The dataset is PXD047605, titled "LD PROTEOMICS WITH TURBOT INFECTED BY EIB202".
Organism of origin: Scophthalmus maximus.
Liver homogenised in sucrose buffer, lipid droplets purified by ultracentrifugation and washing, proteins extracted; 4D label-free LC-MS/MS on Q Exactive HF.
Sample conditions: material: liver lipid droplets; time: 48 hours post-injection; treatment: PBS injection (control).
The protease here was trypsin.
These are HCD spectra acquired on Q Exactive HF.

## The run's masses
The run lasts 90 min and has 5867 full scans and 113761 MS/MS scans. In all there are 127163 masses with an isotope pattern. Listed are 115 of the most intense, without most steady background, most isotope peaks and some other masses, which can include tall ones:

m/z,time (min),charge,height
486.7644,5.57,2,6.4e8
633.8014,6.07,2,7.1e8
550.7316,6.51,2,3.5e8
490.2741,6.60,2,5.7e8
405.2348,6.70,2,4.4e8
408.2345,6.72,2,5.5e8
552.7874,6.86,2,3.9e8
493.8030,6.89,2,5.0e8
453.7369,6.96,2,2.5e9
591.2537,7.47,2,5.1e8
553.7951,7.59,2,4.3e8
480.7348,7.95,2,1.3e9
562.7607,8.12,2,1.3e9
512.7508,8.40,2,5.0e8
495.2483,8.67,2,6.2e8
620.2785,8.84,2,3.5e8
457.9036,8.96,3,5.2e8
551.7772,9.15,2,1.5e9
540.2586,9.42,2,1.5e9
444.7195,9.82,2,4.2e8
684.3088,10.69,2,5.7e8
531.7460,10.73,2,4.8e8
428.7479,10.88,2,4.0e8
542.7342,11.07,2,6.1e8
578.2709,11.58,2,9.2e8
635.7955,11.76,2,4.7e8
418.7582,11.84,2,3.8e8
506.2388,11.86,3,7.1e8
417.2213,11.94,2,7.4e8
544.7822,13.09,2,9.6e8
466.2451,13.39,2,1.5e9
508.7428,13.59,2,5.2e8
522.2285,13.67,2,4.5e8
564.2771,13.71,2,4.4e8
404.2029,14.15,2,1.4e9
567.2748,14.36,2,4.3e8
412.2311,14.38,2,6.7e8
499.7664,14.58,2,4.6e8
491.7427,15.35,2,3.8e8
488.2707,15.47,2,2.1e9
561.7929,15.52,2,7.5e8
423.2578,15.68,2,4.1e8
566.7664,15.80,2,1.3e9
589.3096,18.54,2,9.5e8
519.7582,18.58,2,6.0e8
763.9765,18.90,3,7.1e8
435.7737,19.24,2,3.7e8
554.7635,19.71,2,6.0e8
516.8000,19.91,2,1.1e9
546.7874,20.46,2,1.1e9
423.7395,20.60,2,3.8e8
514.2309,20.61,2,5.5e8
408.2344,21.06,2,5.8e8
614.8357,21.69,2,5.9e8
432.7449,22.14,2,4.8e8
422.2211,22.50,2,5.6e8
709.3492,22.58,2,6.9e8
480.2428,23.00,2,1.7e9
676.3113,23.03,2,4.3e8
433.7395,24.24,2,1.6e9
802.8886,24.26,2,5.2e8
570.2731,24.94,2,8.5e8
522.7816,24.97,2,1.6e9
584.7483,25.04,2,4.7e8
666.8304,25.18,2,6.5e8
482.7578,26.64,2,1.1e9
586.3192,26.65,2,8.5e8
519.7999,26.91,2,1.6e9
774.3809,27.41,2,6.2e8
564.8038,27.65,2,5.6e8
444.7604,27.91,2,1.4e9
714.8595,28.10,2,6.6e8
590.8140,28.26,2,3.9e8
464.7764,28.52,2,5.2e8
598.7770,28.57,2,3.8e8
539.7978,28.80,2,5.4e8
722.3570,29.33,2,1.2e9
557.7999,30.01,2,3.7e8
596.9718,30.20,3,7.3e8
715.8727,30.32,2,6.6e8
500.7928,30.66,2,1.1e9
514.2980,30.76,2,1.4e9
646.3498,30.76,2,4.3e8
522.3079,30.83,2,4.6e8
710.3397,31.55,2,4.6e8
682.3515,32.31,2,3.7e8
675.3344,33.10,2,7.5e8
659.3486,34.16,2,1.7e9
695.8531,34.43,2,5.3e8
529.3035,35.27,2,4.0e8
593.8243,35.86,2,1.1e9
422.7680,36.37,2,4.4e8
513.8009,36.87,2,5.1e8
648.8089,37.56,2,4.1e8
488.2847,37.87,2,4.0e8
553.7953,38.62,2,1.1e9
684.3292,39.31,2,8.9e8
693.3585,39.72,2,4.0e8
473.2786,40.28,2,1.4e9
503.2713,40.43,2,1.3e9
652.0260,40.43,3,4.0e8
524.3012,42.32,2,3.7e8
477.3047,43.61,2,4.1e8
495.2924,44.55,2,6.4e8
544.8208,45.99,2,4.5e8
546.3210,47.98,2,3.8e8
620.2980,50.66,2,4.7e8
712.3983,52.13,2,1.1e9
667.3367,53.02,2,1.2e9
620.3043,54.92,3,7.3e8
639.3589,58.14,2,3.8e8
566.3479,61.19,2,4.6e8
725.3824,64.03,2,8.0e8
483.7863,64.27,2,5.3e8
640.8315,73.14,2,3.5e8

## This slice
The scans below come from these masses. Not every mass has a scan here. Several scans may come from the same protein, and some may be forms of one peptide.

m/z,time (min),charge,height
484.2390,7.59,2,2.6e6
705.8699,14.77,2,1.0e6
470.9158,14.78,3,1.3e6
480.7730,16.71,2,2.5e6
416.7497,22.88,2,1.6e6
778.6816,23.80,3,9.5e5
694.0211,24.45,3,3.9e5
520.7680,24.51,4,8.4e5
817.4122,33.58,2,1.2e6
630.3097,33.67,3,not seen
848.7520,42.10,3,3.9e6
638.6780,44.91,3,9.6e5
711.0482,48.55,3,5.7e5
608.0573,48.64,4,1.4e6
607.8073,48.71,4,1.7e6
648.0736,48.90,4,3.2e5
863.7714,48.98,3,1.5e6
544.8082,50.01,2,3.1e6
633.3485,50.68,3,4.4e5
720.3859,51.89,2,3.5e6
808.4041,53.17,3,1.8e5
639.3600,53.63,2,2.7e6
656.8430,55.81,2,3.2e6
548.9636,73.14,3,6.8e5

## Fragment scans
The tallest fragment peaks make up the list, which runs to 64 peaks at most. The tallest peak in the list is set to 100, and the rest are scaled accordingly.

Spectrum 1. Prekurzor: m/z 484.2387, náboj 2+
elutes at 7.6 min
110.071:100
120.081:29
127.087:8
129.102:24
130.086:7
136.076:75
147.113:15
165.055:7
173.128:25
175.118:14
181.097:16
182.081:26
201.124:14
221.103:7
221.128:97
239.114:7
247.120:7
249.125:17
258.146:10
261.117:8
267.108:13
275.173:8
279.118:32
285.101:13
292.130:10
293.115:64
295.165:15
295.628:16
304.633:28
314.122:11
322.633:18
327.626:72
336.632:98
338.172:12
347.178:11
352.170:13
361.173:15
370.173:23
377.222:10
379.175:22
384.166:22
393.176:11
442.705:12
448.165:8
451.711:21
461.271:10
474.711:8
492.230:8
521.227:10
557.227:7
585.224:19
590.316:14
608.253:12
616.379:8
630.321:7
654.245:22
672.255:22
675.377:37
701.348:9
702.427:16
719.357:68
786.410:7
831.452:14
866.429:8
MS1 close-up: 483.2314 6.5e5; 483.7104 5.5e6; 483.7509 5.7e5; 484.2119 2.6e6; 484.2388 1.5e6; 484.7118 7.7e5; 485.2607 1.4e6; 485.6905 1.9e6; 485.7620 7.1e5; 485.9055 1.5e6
Fragment assignments:
147.113: y(1)+
275.173: y(2)+
461.271: y(4)+
590.316: y(5)+
719.357: y(6)+
866.429: y(7)+
249.125: b(2)+
129.102: y(1)-H2O+
130.086: y(1)-NH3+
258.146: y(2)-NH3+
701.348: y(6)-H2O+
221.128: a(2)+
120.081: immonium F
Top hit: TFEESVQK (very high, 99%)
Source protein: Carbamoyl-phosphate synthase [ammonia], mitochondrial (SMAX5B_018432, A0A2U9C922)

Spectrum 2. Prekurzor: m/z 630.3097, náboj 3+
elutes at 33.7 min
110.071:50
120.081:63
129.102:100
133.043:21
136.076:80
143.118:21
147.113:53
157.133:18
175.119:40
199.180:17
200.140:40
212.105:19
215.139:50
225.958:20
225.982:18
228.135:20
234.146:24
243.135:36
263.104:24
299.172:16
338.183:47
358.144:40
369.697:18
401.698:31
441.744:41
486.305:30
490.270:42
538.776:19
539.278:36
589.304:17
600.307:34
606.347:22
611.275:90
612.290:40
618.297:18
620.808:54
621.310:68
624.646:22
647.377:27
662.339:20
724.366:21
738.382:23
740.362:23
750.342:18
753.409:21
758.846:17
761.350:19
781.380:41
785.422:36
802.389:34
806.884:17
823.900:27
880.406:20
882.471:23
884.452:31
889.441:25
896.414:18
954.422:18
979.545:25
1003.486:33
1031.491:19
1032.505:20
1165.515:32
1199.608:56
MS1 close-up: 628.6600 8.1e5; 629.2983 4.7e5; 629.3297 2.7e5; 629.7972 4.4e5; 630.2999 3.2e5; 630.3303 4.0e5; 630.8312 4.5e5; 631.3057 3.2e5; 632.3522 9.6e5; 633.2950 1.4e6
Fragment assignments:
147.113: y(1)+
486.305: y(4)+
1003.486: y(8)+
1199.608: y(10)+
600.307: y(10)++
823.900: y(14)++
243.135: b(2)+
129.102: y(1)-H2O+
215.139: a(2)+
120.081: immonium F
133.043: immonium C(cam)
Top hit: IEFDGQPVEIC[Carbamidomethyl]DPNKK (high, 90%)
Source protein: Carbamoyl-phosphate synthase [ammonia], mitochondrial (SMAX5B_018432, A0A2U9C922)

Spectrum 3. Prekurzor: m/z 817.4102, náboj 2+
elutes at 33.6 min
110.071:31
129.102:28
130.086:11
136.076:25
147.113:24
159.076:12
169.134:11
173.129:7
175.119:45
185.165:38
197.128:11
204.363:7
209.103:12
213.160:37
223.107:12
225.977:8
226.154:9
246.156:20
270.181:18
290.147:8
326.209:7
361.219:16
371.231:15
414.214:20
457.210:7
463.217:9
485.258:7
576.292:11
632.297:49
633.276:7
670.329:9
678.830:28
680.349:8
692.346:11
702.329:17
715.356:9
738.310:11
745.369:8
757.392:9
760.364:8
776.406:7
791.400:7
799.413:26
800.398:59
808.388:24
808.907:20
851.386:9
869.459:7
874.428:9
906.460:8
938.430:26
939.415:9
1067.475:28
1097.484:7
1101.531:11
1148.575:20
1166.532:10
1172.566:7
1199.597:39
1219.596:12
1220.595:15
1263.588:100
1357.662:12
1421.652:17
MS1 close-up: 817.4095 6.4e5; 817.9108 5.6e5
Fragment assignments:
175.119: y(1)+
290.147: y(2)+
738.310: y(6)+
851.386: y(7)+
938.430: y(8)+
1067.475: y(9)+
1166.532: y(10)+
1263.588: y(11)+
632.297: y(11)++
1421.652: y(13)+
213.160: b(2)+
270.181: b(3)+
371.231: b(4)+
874.428: y(8)-CH4SO+
1199.597: y(11)-CH4SO+
1357.662: y(13)-CH4SO+
702.329: y(13)-H2O++
185.165: a(2)+
808.388: p-H2O++
808.907: p-NH3++
159.076: GT internal
169.134: PV-CO internal
197.128: PV internal
Top hit: VLGTPVESIM[Oxidation]ATEDR (very high, 99%)
Source protein: Carbamoyl-phosphate synthase [ammonia], mitochondrial (SMAX5B_018432, A0A2U9C922)

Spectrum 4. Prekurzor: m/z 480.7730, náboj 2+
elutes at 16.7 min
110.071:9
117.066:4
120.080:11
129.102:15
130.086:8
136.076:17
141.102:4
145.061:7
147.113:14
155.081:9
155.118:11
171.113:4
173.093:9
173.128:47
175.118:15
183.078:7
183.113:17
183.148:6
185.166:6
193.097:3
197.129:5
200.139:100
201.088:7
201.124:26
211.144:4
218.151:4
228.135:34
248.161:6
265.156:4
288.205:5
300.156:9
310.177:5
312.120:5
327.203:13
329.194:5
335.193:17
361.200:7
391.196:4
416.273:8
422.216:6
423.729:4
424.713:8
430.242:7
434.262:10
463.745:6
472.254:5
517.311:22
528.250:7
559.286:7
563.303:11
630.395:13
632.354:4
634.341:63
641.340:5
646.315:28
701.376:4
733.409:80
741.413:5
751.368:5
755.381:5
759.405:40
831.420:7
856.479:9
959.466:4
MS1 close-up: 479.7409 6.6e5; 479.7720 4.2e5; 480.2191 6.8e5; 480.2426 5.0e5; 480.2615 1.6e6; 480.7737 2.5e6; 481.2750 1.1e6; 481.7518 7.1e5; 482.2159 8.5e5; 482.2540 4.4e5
Fragment assignments:
147.113: y(1)+
248.161: y(2)+
335.193: y(3)+
434.262: y(4)+
563.303: y(5)+
634.341: y(6)+
733.409: y(7)+
228.135: b(2)+
327.203: b(3)+
129.102: y(1)-H2O+
130.086: y(1)-NH3+
310.177: b(3)-NH3+
200.139: a(2)+
472.254: p-NH3++
171.113: VA internal
173.093: AE-CO internal
183.078: AE-H2O internal
201.088: AE internal
300.156: VAE internal
Top hit: NLVAEVSTK (very high, 99%)
Source protein: Carbamoyl-phosphate synthase [ammonia], mitochondrial (SMAX5B_018432, A0A2U9C922)

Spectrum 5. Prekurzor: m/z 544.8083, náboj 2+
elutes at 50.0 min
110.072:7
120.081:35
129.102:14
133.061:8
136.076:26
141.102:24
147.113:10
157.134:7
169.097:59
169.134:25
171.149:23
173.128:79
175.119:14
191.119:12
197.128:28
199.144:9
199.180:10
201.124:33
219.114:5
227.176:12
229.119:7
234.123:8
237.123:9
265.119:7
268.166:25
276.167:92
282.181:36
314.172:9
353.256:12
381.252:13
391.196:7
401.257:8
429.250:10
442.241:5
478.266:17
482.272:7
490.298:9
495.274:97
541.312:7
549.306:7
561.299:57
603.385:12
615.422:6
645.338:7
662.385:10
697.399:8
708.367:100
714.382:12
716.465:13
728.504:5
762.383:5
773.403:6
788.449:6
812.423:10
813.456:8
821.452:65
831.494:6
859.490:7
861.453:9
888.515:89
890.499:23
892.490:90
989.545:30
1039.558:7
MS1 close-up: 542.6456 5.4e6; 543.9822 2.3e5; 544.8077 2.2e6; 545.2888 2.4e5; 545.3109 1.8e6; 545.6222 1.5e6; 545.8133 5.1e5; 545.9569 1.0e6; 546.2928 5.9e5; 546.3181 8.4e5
Fragment assignments:
175.119: y(1)+
276.167: y(2)+
391.196: y(3)+
561.299: y(5)+
708.367: y(6)+
821.452: y(7)+
892.490: y(8)+
989.545: y(9)+
495.274: y(9)++
197.128: b(2)+
268.166: b(3)+
381.252: b(4)+
813.456: b(8)+
169.134: a(2)+
353.256: a(4)+
141.102: PA-CO internal
169.097: PA internal
201.124: ID-CO internal
229.119: ID internal
282.181: PAL internal
429.250: PALF internal
120.081: immonium F
Top hit: VPALFGIDTR (very high, 99%)
Source protein: Carbamoyl-phosphate synthase [ammonia], mitochondrial (SMAX5B_018432, A0A2U9C922)
Apparently also in the isolation window: AFTYINLDGVVTGHK [z=3] - y(1)+ 147.113, b(2)+ 219.114, y(4)+ 442.241, y(5)+ 541.312, y(7)+ 697.399, y(8)+ 812.423, y(10)+ 1039.558

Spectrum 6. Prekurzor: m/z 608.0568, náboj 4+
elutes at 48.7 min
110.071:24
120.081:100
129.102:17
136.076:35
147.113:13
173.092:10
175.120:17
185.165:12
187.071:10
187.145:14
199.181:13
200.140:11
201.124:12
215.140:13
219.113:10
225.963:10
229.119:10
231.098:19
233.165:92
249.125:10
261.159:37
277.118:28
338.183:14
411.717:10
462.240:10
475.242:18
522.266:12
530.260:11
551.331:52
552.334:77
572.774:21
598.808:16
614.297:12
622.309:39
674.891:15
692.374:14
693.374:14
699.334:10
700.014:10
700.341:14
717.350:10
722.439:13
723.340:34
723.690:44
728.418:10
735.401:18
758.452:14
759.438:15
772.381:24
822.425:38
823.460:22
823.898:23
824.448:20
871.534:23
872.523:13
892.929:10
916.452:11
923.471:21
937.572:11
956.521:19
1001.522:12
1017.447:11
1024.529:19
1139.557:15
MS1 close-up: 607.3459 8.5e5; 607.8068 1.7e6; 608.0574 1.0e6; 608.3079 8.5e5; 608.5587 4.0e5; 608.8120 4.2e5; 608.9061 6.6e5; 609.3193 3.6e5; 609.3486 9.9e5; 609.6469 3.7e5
Fragment assignments:
175.120: y(1)+
338.183: y(2)+
475.242: y(3)+
622.309: y(4)+
735.401: y(5)+
822.425: y(6)+
411.717: y(6)++
923.471: y(7)+
462.240: y(7)++
1024.529: y(8)+
1139.557: y(9)+
823.898: y(14)++
772.381: y(20)+++
261.159: b(2)+
233.165: a(2)+
187.071: GE internal
201.124: SL internal
219.113: FA internal
229.119: LD internal
110.071: immonium H
120.081: immonium F
136.076: immonium Y
Top hit: LFAEAIHHAGELDTTSLFHYR as its M+1 isotope (very high, 99%)
Source protein: Carbamoyl-phosphate synthase [ammonia], mitochondrial (SMAX5B_018432, A0A2U9C922)

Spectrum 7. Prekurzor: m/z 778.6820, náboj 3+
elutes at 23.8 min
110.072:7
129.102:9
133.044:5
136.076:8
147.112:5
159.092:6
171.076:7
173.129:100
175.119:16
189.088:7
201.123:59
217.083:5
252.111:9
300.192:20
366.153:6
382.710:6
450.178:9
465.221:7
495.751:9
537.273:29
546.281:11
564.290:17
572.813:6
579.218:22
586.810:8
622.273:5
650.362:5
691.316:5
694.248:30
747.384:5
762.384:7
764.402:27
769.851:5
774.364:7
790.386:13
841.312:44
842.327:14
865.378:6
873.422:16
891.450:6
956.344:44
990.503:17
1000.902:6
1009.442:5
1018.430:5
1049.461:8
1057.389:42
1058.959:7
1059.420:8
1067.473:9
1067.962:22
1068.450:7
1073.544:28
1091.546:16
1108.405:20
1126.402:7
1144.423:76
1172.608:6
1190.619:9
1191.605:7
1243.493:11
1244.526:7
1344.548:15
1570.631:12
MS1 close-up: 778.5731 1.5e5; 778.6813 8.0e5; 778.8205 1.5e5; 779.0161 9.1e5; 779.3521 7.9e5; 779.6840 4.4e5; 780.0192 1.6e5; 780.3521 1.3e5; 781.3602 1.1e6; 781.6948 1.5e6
Fragment assignments:
175.119: y(1)+
450.178: y(3)+
579.218: y(4)+
694.248: y(5)+
841.312: y(6)+
956.344: y(7)+
1057.389: y(8)+
1144.423: y(9)+
1243.493: y(10)+
1344.548: y(11)+
1570.631: y(13)+
1067.473: y(18)++
201.123: b(2)+
300.192: b(3)+
650.362: b(6)+
764.402: b(7)+
382.710: b(7)++
990.503: b(9)+
495.751: b(9)++
1091.546: b(10)+
546.281: b(10)++
1190.619: b(11)+
1126.402: y(9)-H2O+
1058.959: y(18)-NH3++
747.384: b(7)-NH3+
1073.544: b(10)-H2O+
537.273: b(10)-H2O++
1172.608: b(11)-H2O+
586.810: b(11)-H2O++
173.129: a(2)+
171.076: ST-H2O internal
189.088: ST internal
217.083: TD internal
252.111: NH internal
366.153: NHN internal
465.221: VNHN internal
110.072: immonium H
133.044: immonium C(cam)
Top hit: TVVVNHNPETVSTDFDEC[Carbamidomethyl]DR (very high, 99%)
Source protein: Carbamoyl-phosphate synthase [ammonia], mitochondrial (SMAX5B_018432, A0A2U9C922)

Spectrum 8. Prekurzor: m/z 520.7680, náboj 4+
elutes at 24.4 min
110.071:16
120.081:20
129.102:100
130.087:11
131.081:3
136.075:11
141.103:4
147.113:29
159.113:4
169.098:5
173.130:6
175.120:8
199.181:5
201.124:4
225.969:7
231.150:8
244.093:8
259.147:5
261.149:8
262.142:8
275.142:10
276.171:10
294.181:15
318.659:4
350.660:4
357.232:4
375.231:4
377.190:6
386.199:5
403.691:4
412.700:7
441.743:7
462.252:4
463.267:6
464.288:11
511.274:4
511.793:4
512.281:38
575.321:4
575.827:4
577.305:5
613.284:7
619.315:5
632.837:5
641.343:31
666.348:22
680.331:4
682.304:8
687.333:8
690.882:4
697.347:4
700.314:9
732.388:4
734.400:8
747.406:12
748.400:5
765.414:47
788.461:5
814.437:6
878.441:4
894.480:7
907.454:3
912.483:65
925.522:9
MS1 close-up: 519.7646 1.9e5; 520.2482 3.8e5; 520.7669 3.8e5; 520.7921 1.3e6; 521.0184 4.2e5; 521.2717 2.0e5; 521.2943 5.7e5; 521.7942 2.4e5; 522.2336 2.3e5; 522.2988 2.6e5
Fragment assignments:
147.113: y(1)+
262.142: y(2)+
375.231: y(3)+
788.461: y(7)+
925.522: y(8)+
463.267: y(8)++
641.343: y(11)++
690.882: y(12)++
734.400: y(13)++
613.284: b(6)+
700.314: b(7)+
350.660: b(7)++
129.102: y(1)-H2O+
130.087: y(1)-NH3+
575.321: y(10)-NH3++
632.837: y(11)-NH3++
682.304: b(7)-H2O+
110.071: immonium H
575.827: y(10)-NH3++ isotope
Top hit: ALHSGM[Oxidation]SVDQIHQLTAIDK (high, 90%)
Source protein: Carbamoyl-phosphate synthase [ammonia], mitochondrial (SMAX5B_018432, A0A2U9C922)
Apparently also in the isolation window: KFVSDGIFK [z=2] - b(2)+ 276.171, y(4)+ 464.288, b(5)+ 577.305, y(6)+ 666.348, b(7)+ 747.406, b(8)+ 894.480

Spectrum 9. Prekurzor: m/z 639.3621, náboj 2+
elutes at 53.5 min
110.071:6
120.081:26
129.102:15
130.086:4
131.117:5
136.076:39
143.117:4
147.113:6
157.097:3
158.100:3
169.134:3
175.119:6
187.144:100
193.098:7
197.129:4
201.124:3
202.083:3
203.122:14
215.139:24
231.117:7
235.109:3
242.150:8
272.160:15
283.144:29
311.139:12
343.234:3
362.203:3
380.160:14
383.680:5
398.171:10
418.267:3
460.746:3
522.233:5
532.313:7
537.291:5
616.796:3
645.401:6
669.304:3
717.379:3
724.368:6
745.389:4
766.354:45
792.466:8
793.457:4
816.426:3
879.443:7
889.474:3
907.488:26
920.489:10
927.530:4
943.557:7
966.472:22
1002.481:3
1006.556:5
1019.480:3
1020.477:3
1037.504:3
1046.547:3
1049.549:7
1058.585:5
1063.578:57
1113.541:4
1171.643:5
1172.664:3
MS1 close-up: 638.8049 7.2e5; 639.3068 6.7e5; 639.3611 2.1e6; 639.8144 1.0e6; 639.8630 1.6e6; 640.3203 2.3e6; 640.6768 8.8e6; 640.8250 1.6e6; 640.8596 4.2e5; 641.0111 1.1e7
Fragment assignments:
147.113: y(1)+
418.267: y(4)+
532.313: y(5)+
645.401: y(6)+
792.466: y(7)+
907.488: y(8)+
1006.556: y(9)+
1063.578: y(10)+
215.139: b(2)+
272.160: b(3)+
129.102: y(1)-H2O+
130.086: y(1)-NH3+
889.474: y(8)-H2O+
1046.547: y(10)-NH3+
197.129: b(2)-H2O+
187.144: a(2)+
157.097: GV internal
120.081: immonium F
Top hit: TIGVDFINVATK (very high, 99%)
Source protein: Carbamoyl-phosphate synthase [ammonia], mitochondrial (SMAX5B_018432, A0A2U9C922)
Apparently also in the isolation window: YFSLPFC[Carbamidomethyl]AGSK [z=2] - b(2)+ 311.139, y(4)+ 362.203, b(3)+ 398.171, y(5)+ 522.233, y(6)+ 669.304, y(7)+ 766.354, y(8)+ 879.443, y(9)+ 966.472, y(10)+ 1113.541

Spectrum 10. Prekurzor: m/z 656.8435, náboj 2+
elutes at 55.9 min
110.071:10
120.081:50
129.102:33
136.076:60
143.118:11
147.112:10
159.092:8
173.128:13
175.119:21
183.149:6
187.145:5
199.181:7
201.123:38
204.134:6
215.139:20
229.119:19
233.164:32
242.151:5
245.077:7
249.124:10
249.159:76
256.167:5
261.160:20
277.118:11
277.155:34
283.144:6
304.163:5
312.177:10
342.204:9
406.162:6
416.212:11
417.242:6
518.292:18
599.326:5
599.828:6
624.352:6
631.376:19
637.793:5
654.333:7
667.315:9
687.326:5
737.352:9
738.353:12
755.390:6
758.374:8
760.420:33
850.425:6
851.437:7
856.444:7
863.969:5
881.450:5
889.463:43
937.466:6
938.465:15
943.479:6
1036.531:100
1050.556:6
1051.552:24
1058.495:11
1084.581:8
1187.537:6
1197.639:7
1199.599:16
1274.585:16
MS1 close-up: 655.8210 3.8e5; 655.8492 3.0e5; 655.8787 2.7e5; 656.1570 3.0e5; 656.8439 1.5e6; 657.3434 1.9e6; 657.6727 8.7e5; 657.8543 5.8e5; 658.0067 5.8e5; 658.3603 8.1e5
Fragment assignments:
175.119: y(1)+
304.163: y(2)+
417.242: y(3)+
518.292: y(4)+
631.376: y(5)+
760.420: y(6)+
889.463: y(7)+
1036.531: y(8)+
1199.599: y(9)+
277.155: b(2)+
249.159: a(2)+
187.145: LT-CO internal
215.139: LT internal
249.124: FE-CO internal
277.118: FE internal
406.162: FEE internal
120.081: immonium F
136.076: immonium Y
Top hit: LYFEELTLER (very high, 99%)
Source protein: Carbamoyl-phosphate synthase [ammonia], mitochondrial (SMAX5B_018432, A0A2U9C922)
Apparently also in the isolation window: DILLAAVSEDSTMAQIHR [z=3] - b(2)+ 229.119, y(2)+ 312.177, b(3)+ 342.204, y(7)+ 856.444, y(8)+ 943.479, y(11)+ 1274.585

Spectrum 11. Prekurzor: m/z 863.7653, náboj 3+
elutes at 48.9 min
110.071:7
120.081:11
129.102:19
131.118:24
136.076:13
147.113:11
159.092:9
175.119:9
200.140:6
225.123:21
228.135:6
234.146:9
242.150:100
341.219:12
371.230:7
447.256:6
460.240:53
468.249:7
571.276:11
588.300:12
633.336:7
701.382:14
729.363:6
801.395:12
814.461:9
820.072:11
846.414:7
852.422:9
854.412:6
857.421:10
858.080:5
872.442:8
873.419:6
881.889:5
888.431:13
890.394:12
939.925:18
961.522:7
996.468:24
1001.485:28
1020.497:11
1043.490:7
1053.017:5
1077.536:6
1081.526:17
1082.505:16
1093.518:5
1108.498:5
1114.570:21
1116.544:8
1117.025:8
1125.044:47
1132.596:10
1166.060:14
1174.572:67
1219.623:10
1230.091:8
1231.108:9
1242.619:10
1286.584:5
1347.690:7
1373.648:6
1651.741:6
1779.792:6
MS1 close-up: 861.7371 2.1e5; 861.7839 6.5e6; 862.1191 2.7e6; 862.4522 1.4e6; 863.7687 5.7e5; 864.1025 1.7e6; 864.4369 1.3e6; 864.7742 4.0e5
Fragment assignments:
147.113: y(1)+
447.256: y(4)+
633.336: y(5)+
857.421: y(7)+
1020.497: y(8)+
1286.584: y(10)+
1373.648: y(11)+
1651.741: y(13)+
1779.792: y(14)+
890.394: y(14)++
939.925: y(15)++
996.468: y(16)++
1053.017: y(17)++
1081.526: y(18)++
1125.044: y(19)++
1174.572: y(20)++
242.150: b(2)+
341.219: b(3)+
129.102: y(1)-H2O+
881.889: y(14)-NH3++
1116.544: y(19)-NH3++
1166.060: y(20)-NH3++
1230.091: y(21)-NH3++
225.123: b(2)-NH3+
468.249: b(5)-NH3+
858.080: p-NH3+++
200.140: QV-CO internal
228.135: QV internal
371.230: SGLL internal
110.071: immonium H
136.076: immonium Y
159.092: immonium W
Top hit: IQVSGLLVQDYSHEYSHWNSVK (very high, 99%)
Source protein: Carbamoyl-phosphate synthase [ammonia], mitochondrial (SMAX5B_018432, A0A2U9C922)
Apparently also in the isolation window: KISEDEVAEIQQSGNFLIQPESK [z=3] - y(2)+ 234.146, y(4)+ 460.240, y(5)+ 588.300, y(6)+ 701.382, b(8)+ 872.442, b(9)+ 1001.485, b(10)+ 1114.570, y(10)+ 1132.596, b(11)+ 1242.619, y(12)+ 1347.690

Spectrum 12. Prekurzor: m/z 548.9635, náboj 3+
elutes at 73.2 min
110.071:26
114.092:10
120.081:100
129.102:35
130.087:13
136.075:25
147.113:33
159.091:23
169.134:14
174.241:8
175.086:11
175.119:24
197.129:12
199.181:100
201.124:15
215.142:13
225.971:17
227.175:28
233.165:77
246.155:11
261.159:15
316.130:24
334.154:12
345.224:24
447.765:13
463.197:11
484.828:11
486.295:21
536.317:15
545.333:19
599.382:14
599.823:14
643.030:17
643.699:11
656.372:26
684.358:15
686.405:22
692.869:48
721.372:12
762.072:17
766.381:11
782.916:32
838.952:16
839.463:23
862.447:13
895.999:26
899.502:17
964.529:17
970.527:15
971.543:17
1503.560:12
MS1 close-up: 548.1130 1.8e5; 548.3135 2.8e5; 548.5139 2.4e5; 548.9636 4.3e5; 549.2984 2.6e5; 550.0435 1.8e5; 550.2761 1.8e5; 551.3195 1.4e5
Fragment assignments:
147.113: y(1)+
486.295: y(4)+
599.382: y(5)+
686.405: y(6)+
970.527: y(8)+
599.823: y(10)++
692.869: y(11)++
261.159: b(2)+
129.102: y(1)-H2O+
130.087: y(1)-NH3+
684.358: y(11)-NH3++
233.165: a(2)+
463.197: FWE internal
110.071: immonium H
120.081: immonium F
159.091: immonium W
Top hit: LFWEVFHSLPIEK (high, 95%)
Source protein: HECT and RLD domain containing E3 ubiquitin protein ligase 4 (herc4, A0A8D3AMC9)

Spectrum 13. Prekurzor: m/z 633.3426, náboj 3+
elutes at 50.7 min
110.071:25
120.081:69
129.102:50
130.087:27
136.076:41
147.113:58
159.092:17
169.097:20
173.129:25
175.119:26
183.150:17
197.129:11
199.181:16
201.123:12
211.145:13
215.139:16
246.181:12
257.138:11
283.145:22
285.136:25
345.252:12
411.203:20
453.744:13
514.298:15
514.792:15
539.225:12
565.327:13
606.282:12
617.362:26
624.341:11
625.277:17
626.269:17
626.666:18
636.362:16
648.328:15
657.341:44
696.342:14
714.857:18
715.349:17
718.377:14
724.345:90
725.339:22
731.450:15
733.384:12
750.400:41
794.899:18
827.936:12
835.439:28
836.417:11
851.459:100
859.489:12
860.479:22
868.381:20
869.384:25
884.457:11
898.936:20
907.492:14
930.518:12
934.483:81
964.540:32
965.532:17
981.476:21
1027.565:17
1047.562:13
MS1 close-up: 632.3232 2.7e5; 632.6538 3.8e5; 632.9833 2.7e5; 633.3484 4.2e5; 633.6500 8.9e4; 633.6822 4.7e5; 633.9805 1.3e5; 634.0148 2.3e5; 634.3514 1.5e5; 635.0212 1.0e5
Fragment assignments:
147.113: y(1)+
246.181: y(2)+
345.252: y(3)+
173.129: y(3)++
636.362: y(5)+
750.400: y(6)+
851.459: y(7)+
964.540: y(8)+
625.277: b(6)+
724.345: b(7)+
411.203: b(8)++
934.483: b(9)+
1047.562: b(10)+
129.102: y(1)-H2O+
130.087: y(1)-NH3+
733.384: y(6)-NH3+
183.150: PL-CO internal
197.129: VP internal
211.145: PL internal
215.139: IT internal
110.071: immonium H
136.076: immonium Y
Top hit: MAIDHGVPLITNYQVVK (very high, 99%)
Source protein: Carbamoyl-phosphate synthase [ammonia], mitochondrial (SMAX5B_018432, A0A2U9C922)
Apparently also in the isolation window: GSDHAASLEPAELTELVR [z=3] - y(1)+ 175.119, b(6)+ 539.225, y(5)+ 617.362, y(7)+ 859.489, b(9)+ 868.381

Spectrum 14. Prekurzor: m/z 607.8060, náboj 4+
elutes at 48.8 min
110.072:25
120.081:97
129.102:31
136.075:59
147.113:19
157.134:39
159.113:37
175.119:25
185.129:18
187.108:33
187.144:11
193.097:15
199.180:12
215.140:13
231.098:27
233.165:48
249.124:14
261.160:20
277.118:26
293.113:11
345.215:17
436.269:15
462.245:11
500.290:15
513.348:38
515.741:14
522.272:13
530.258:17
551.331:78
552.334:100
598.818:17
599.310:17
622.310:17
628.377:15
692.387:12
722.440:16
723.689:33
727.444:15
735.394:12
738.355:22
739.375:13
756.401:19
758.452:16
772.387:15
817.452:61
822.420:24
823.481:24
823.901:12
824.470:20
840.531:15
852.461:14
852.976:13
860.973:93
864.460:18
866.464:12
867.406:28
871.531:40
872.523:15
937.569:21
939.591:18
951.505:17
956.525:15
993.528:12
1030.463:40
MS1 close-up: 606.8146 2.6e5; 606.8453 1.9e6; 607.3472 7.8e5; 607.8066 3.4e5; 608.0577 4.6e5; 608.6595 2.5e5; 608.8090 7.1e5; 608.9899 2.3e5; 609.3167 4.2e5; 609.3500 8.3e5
Fragment assignments:
175.119: y(1)+
622.310: y(4)+
735.394: y(5)+
822.420: y(6)+
462.245: y(7)++
823.901: y(14)++
772.387: y(20)+++
261.160: b(2)+
233.165: a(2)+
110.072: immonium H
120.081: immonium F
136.075: immonium Y
Top hit: LFAEAIHHAGELDTTSLFHYR (high, 90%)
Source protein: Carbamoyl-phosphate synthase [ammonia], mitochondrial (SMAX5B_018432, A0A2U9C922)

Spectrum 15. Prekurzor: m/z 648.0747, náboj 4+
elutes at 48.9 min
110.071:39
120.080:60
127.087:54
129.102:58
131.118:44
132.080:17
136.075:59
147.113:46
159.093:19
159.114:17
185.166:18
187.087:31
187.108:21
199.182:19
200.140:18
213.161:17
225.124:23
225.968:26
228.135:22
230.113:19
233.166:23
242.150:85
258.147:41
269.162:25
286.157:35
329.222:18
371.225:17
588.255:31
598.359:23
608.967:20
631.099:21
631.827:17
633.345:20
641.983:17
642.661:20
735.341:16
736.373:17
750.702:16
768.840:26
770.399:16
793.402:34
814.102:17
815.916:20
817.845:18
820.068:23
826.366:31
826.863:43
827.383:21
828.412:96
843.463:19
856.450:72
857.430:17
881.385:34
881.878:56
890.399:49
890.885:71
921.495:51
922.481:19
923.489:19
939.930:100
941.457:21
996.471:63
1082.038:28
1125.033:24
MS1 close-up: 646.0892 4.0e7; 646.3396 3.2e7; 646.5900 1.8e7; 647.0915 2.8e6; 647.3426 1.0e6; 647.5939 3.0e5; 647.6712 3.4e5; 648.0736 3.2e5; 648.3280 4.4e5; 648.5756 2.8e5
Same neutral mass as scan 11, in a different charge state and at about the same time. Recurring here: that scan's b(2)+, y(1)+, y(5)+, y(7)+, y(14)++, y(15)++, y(16)++ and y(19)++.
Fragment assignments:
147.113: y(1)+
633.345: y(5)+
770.399: y(6)+
857.430: y(7)+
826.366: y(13)++
890.399: y(14)++
939.930: y(15)++
996.471: y(16)++
1125.033: y(19)++
242.150: b(2)+
598.359: b(6)+
129.102: y(1)-H2O+
817.845: y(13)-NH3++
881.385: y(14)-H2O++
881.878: y(14)-NH3++
225.124: b(2)-NH3+
258.147: SGL internal
110.071: immonium H
136.075: immonium Y
159.093: immonium W
826.863: y(13)++ isotope
Top hit: IQVSGLLVQDYSHEYSHWNSVK (very high, 99%)
Source protein: Carbamoyl-phosphate synthase [ammonia], mitochondrial (SMAX5B_018432, A0A2U9C922)

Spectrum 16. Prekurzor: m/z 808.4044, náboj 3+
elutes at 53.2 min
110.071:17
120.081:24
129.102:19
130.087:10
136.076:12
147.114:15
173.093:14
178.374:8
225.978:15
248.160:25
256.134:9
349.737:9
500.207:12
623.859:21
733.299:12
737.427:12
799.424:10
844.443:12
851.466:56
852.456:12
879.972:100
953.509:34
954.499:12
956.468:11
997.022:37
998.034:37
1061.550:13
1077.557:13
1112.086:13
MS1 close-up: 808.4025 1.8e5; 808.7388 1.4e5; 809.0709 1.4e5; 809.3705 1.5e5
Fragment assignments:
147.114: y(1)+
248.160: y(2)+
623.859: y(11)++
851.466: y(16)++
879.972: y(17)++
953.509: y(18)++
997.022: y(19)++
1061.550: y(20)++
1112.086: y(21)++
129.102: y(1)-H2O+
130.087: y(1)-NH3+
500.207: b(5)-H2O+
173.093: a(2)+
120.081: immonium F
136.076: immonium Y
Top hit: EATESFGPGSVDYRPVAIALDTK (high, 90%)
Source protein: Pyruvate kinase (LOC118315774, A0A8D3CNS2)

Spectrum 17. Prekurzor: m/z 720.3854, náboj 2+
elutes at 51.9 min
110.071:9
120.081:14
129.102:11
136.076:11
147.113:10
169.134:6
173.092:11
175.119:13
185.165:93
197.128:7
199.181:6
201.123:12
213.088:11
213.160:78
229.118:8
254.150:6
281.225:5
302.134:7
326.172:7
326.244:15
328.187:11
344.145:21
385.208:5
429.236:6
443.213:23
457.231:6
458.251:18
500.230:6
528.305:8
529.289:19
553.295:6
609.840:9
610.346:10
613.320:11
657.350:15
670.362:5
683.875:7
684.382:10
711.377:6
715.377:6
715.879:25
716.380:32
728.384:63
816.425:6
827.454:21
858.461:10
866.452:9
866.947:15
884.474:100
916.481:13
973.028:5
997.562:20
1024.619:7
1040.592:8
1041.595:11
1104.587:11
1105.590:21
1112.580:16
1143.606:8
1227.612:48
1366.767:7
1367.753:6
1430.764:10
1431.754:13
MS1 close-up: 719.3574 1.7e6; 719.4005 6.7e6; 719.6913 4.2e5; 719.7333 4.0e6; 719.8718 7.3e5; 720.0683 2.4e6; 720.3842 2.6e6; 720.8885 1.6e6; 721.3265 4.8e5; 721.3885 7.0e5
Fragment assignments:
175.119: y(1)+
458.251: y(3)+
529.289: y(4)+
657.350: y(5)+
728.384: y(6)+
827.454: y(7)+
884.474: y(8)+
997.562: y(9)+
1112.580: y(10)+
1227.612: y(11)+
213.160: b(2)+
328.187: b(3)+
443.213: b(4)+
613.320: b(6)+
185.165: a(2)+
711.377: p-H2O++
201.123: LD-CO internal
229.118: LD internal
344.145: LDD internal
385.208: DLGV internal
457.231: LDDL internal
Top hit: VLDDLGVAQAPWR (very high, 99%)
Source protein: Carbamoyl-phosphate synthase [ammonia], mitochondrial (SMAX5B_018432, A0A2U9C922)

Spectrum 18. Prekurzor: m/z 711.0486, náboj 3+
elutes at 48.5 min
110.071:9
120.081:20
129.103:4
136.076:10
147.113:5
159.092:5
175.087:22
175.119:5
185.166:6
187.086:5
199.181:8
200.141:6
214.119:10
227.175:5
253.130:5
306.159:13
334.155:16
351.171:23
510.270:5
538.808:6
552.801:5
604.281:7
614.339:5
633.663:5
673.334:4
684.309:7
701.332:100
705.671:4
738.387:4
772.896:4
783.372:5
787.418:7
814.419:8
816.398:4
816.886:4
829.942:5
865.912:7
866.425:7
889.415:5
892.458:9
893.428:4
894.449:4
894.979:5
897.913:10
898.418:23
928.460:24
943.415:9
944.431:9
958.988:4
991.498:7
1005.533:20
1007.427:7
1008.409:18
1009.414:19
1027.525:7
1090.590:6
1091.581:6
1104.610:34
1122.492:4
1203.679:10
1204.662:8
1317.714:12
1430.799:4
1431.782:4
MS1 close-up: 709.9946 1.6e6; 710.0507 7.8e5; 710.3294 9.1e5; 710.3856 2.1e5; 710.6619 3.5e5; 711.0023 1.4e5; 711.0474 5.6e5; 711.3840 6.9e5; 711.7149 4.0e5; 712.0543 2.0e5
Fragment assignments:
175.119: y(1)+
604.281: y(5)+
701.332: y(6)+
351.171: y(6)++
814.419: y(7)+
928.460: y(8)+
1027.525: y(9)+
227.175: b(2)+
892.458: b(8)+
1005.533: b(9)+
1104.610: b(10)+
552.801: b(10)++
1203.679: b(11)+
1317.714: b(12)+
1430.799: b(13)+
684.309: y(6)-NH3+
199.181: a(2)+
214.119: VN internal
110.071: immonium H
Top hit: LINEGHIDLVVNLPNNNSR (very high, 99%)
Source protein: Carbamoyl-phosphate synthase [ammonia], mitochondrial (SMAX5B_018432, A0A2U9C922)

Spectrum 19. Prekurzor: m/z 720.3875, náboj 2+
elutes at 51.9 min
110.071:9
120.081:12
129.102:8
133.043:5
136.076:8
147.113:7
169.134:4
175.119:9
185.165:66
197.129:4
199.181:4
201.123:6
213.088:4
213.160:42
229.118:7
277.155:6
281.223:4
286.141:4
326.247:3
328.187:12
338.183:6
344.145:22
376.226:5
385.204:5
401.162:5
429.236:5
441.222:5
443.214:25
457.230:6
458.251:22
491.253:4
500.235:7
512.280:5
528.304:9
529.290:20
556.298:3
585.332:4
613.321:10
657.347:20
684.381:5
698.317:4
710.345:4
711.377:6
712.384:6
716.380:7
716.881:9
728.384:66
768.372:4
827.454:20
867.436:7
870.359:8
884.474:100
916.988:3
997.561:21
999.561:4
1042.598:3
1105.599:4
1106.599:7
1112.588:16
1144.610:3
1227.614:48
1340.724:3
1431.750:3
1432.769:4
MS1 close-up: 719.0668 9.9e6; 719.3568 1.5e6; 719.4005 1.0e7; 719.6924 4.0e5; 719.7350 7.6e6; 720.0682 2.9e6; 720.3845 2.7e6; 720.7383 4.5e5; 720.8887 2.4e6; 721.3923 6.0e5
Same precursor as scan 17 and at about the same time. Shared peaks include that scan's y(4)+, y(5)+, y(6)+, y(7)+, y(8)+, y(9)+, y(10)+ and y(11)+.
Fragment assignments:
175.119: y(1)+
458.251: y(3)+
529.290: y(4)+
657.347: y(5)+
728.384: y(6)+
827.454: y(7)+
884.474: y(8)+
997.561: y(9)+
1112.588: y(10)+
1227.614: y(11)+
213.160: b(2)+
328.187: b(3)+
443.214: b(4)+
556.298: b(5)+
613.321: b(6)+
712.384: b(7)+
441.222: y(3)-NH3+
185.165: a(2)+
528.304: a(5)+
711.377: p-H2O++
201.123: LD-CO internal
229.118: LD internal
286.141: DLG internal
344.145: LDD internal
457.230: LDDL internal
Top hit: VLDDLGVAQAPWR (very high, 99%)
Source protein: Carbamoyl-phosphate synthase [ammonia], mitochondrial (SMAX5B_018432, A0A2U9C922)

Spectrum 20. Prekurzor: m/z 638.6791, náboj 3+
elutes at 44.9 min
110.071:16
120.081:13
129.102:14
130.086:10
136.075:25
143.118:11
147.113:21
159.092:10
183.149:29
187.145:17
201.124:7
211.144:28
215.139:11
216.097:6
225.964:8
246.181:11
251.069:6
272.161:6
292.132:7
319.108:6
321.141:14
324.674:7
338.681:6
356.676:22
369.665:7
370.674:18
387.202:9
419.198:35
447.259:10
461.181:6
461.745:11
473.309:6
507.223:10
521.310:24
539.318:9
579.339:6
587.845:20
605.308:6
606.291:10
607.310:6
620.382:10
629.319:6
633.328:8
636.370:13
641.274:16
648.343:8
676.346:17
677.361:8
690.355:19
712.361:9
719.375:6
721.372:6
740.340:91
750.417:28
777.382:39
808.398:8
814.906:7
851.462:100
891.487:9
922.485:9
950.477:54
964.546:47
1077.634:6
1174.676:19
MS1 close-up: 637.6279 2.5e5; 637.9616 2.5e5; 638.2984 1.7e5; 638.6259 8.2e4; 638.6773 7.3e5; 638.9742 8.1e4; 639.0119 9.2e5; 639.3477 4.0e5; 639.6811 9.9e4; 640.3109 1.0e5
Against scan 13, this peptide measures about 16.01 Da heavier. Shared peaks include scan 13's y(1)+, y(2)+, y(5)+, y(6)+, y(7)+ and y(8)+. Moved by the same mass, divided by the ion's charge: that scan's b(6)+ to 641.274, b(7)+ to 740.340, b(8)++ to 419.198, b(9)+ to 950.477.
Fragment assignments:
147.113: y(1)+
246.181: y(2)+
473.309: y(4)+
636.370: y(5)+
750.417: y(6)+
851.462: y(7)+
964.546: y(8)+
1077.634: y(9)+
539.318: y(9)++
1174.676: y(10)+
587.845: y(10)++
641.274: b(6)+
321.141: b(6)++
740.340: b(7)+
370.674: b(7)++
419.198: b(8)++
950.477: b(9)+
721.372: b(13)++
129.102: y(1)-H2O+
130.086: y(1)-NH3+
579.339: y(10)-NH3++
676.346: b(7)-CH4SO+
712.361: b(13)-H2O++
922.485: a(9)+
183.149: PL-CO internal
187.145: IT-CO internal
211.144: PL internal
215.139: IT internal
216.097: TN internal
507.223: TNYQ internal
110.071: immonium H
136.075: immonium Y
Top hit: M[Oxidation]AIDHGVPLITNYQVVK (very high, 99%)
Source protein: Carbamoyl-phosphate synthase [ammonia], mitochondrial (SMAX5B_018432, A0A2U9C922)

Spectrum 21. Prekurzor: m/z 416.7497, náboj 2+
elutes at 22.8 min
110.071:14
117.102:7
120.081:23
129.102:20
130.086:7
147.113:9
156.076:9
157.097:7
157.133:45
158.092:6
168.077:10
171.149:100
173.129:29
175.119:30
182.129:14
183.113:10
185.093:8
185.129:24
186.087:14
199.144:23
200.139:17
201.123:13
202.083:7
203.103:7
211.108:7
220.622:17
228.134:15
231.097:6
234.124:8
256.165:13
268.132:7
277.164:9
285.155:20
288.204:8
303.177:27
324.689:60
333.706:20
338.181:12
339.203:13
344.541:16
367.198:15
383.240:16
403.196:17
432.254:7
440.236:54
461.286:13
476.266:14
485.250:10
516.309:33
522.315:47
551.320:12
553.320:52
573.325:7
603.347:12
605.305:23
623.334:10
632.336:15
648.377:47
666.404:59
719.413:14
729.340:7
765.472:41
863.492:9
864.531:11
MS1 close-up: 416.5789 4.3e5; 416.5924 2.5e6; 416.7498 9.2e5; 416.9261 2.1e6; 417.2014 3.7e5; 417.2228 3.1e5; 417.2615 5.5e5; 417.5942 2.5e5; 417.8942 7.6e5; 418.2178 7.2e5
Fragment assignments:
147.113: y(1)+
551.320: y(5)+
648.377: y(6)+
324.689: y(6)++
719.413: y(7)+
185.129: b(2)+
129.102: y(1)-H2O+
130.086: y(1)-NH3+
157.133: a(2)+
120.081: immonium F
Top hit: IAPSFAVK (high, 95%)
Source protein: Carbamoyl-phosphate synthase [ammonia], mitochondrial (SMAX5B_018432, A0A2U9C922)
Apparently also in the isolation window: VVQGVVLIHGAR [z=3] - y(1)+ 175.119, b(2)+ 199.144, y(3)+ 303.177, y(4)+ 440.236, y(5)+ 553.320, y(6)+ 666.404, y(7)+ 765.472

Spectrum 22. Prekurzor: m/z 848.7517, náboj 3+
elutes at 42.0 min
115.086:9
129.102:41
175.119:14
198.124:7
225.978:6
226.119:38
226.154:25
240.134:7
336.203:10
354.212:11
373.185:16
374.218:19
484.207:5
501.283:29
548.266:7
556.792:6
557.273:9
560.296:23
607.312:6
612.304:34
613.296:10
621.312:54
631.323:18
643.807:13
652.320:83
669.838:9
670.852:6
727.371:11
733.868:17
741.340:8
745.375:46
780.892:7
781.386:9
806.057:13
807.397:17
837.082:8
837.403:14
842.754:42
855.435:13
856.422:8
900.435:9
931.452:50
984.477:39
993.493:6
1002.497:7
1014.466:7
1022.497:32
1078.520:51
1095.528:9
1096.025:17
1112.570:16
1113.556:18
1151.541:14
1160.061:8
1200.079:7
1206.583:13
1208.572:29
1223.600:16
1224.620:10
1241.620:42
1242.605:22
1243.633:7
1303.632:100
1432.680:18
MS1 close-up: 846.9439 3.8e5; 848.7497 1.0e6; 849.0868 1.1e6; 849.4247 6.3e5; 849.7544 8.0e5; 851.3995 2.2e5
Fragment assignments: -
Top hit: no reliable match

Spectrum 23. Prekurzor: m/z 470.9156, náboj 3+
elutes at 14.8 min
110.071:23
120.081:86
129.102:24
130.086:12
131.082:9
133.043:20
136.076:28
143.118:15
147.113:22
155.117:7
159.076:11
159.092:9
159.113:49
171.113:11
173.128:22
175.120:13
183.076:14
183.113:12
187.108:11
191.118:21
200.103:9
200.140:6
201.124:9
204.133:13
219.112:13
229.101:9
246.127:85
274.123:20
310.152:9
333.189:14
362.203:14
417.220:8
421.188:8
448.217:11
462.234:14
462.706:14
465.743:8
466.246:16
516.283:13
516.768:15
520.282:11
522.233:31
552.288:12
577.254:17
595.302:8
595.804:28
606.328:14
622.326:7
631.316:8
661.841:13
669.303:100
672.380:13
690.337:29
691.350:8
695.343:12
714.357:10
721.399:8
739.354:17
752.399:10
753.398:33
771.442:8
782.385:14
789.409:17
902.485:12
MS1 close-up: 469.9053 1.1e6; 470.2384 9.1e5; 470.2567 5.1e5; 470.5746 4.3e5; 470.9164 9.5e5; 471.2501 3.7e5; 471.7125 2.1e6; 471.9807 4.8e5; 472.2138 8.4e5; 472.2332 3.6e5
Fragment assignments:
175.120: y(1)+
333.189: y(3)+
448.217: y(4)+
577.254: y(5)+
690.337: y(6)+
789.409: y(7)+
902.485: y(8)+
520.282: y(9)++
606.328: y(11)++
200.103: b(2)+
622.326: b(6)+
721.399: b(7)+
661.841: y(12)-NH3++
183.076: b(2)-NH3+
110.071: immonium H
Top hit: AQTAHLVLEDGTR (very high, 99%)
Source protein: Carbamoyl-phosphate synthase [ammonia], mitochondrial (SMAX5B_018432, A0A2U9C922)
Apparently also in the isolation window: C[Carbamidomethyl]LFC[Carbamidomethyl]GTGK [z=2] - y(1)+ 147.113, y(2)+ 204.133, b(2)+ 274.123, y(4)+ 362.203, b(3)+ 421.188, y(5)+ 522.233, y(6)+ 669.303, y(7)+ 782.385

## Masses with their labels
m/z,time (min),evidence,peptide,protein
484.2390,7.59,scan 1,TFEESVQK,"Carbamoyl-phosphate synthase [ammonia], mitochondrial (A0A2U9C922)"
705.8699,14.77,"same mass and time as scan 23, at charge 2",AQTAHLVLEDGTR,"Carbamoyl-phosphate synthase [ammonia], mitochondrial (A0A2U9C922)"
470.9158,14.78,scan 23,AQTAHLVLEDGTR,"Carbamoyl-phosphate synthase [ammonia], mitochondrial (A0A2U9C922)"
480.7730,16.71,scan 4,NLVAEVSTK,"Carbamoyl-phosphate synthase [ammonia], mitochondrial (A0A2U9C922)"
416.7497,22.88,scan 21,IAPSFAVK,"Carbamoyl-phosphate synthase [ammonia], mitochondrial (A0A2U9C922)"
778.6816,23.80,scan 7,TVVVNHNPETVSTDFDEC[Carbamidomethyl]DR,"Carbamoyl-phosphate synthase [ammonia], mitochondrial (A0A2U9C922)"
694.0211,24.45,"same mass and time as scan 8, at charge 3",ALHSGM[Oxidation]SVDQIHQLTAIDK,"Carbamoyl-phosphate synthase [ammonia], mitochondrial (A0A2U9C922)"
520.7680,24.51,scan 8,ALHSGM[Oxidation]SVDQIHQLTAIDK,"Carbamoyl-phosphate synthase [ammonia], mitochondrial (A0A2U9C922)"
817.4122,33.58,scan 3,VLGTPVESIM[Oxidation]ATEDR,"Carbamoyl-phosphate synthase [ammonia], mitochondrial (A0A2U9C922)"
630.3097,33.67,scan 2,IEFDGQPVEIC[Carbamidomethyl]DPNKK,"Carbamoyl-phosphate synthase [ammonia], mitochondrial (A0A2U9C922)"
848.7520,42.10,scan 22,unlabelled,-
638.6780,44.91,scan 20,M[Oxidation]AIDHGVPLITNYQVVK,"Carbamoyl-phosphate synthase [ammonia], mitochondrial (A0A2U9C922)"
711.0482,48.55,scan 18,LINEGHIDLVVNLPNNNSR,"Carbamoyl-phosphate synthase [ammonia], mitochondrial (A0A2U9C922)"
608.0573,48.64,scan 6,LFAEAIHHAGELDTTSLFHYR as its M+1 isotope,"Carbamoyl-phosphate synthase [ammonia], mitochondrial (A0A2U9C922)"
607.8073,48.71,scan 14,LFAEAIHHAGELDTTSLFHYR,"Carbamoyl-phosphate synthase [ammonia], mitochondrial (A0A2U9C922)"
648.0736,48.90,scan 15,IQVSGLLVQDYSHEYSHWNSVK,"Carbamoyl-phosphate synthase [ammonia], mitochondrial (A0A2U9C922)"
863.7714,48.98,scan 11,IQVSGLLVQDYSHEYSHWNSVK,"Carbamoyl-phosphate synthase [ammonia], mitochondrial (A0A2U9C922)"
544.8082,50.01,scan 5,VPALFGIDTR,"Carbamoyl-phosphate synthase [ammonia], mitochondrial (A0A2U9C922)"
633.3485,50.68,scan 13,MAIDHGVPLITNYQVVK,"Carbamoyl-phosphate synthase [ammonia], mitochondrial (A0A2U9C922)"
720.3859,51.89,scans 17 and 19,VLDDLGVAQAPWR,"Carbamoyl-phosphate synthase [ammonia], mitochondrial (A0A2U9C922)"
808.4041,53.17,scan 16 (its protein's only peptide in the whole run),EATESFGPGSVDYRPVAIALDTK,Pyruvate kinase (A0A8D3CNS2) (rests on one peptide)
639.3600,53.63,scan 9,TIGVDFINVATK,"Carbamoyl-phosphate synthase [ammonia], mitochondrial (A0A2U9C922)"
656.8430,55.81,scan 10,LYFEELTLER,"Carbamoyl-phosphate synthase [ammonia], mitochondrial (A0A2U9C922)"
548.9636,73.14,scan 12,LFWEVFHSLPIEK,herc4

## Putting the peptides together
- Scans 1, 2, 3, 4, 5, 6, 7, 8, 9, 10, 11, 13, 14, 15, 17, 18, 19, 20, 21 and 23: 16 peptides of Carbamoyl-phosphate synthase [ammonia], mitochondrial (SMAX5B_018432, A0A2U9C922). These scans cover residues 43-55, 126-147, 158-167, 183-207, 534-548, 562-569, 805-812, 858-876, 1011-1040, 1096-1108, 1271-1282, 1428-1446 and 1457-1494 of its 1507 residues.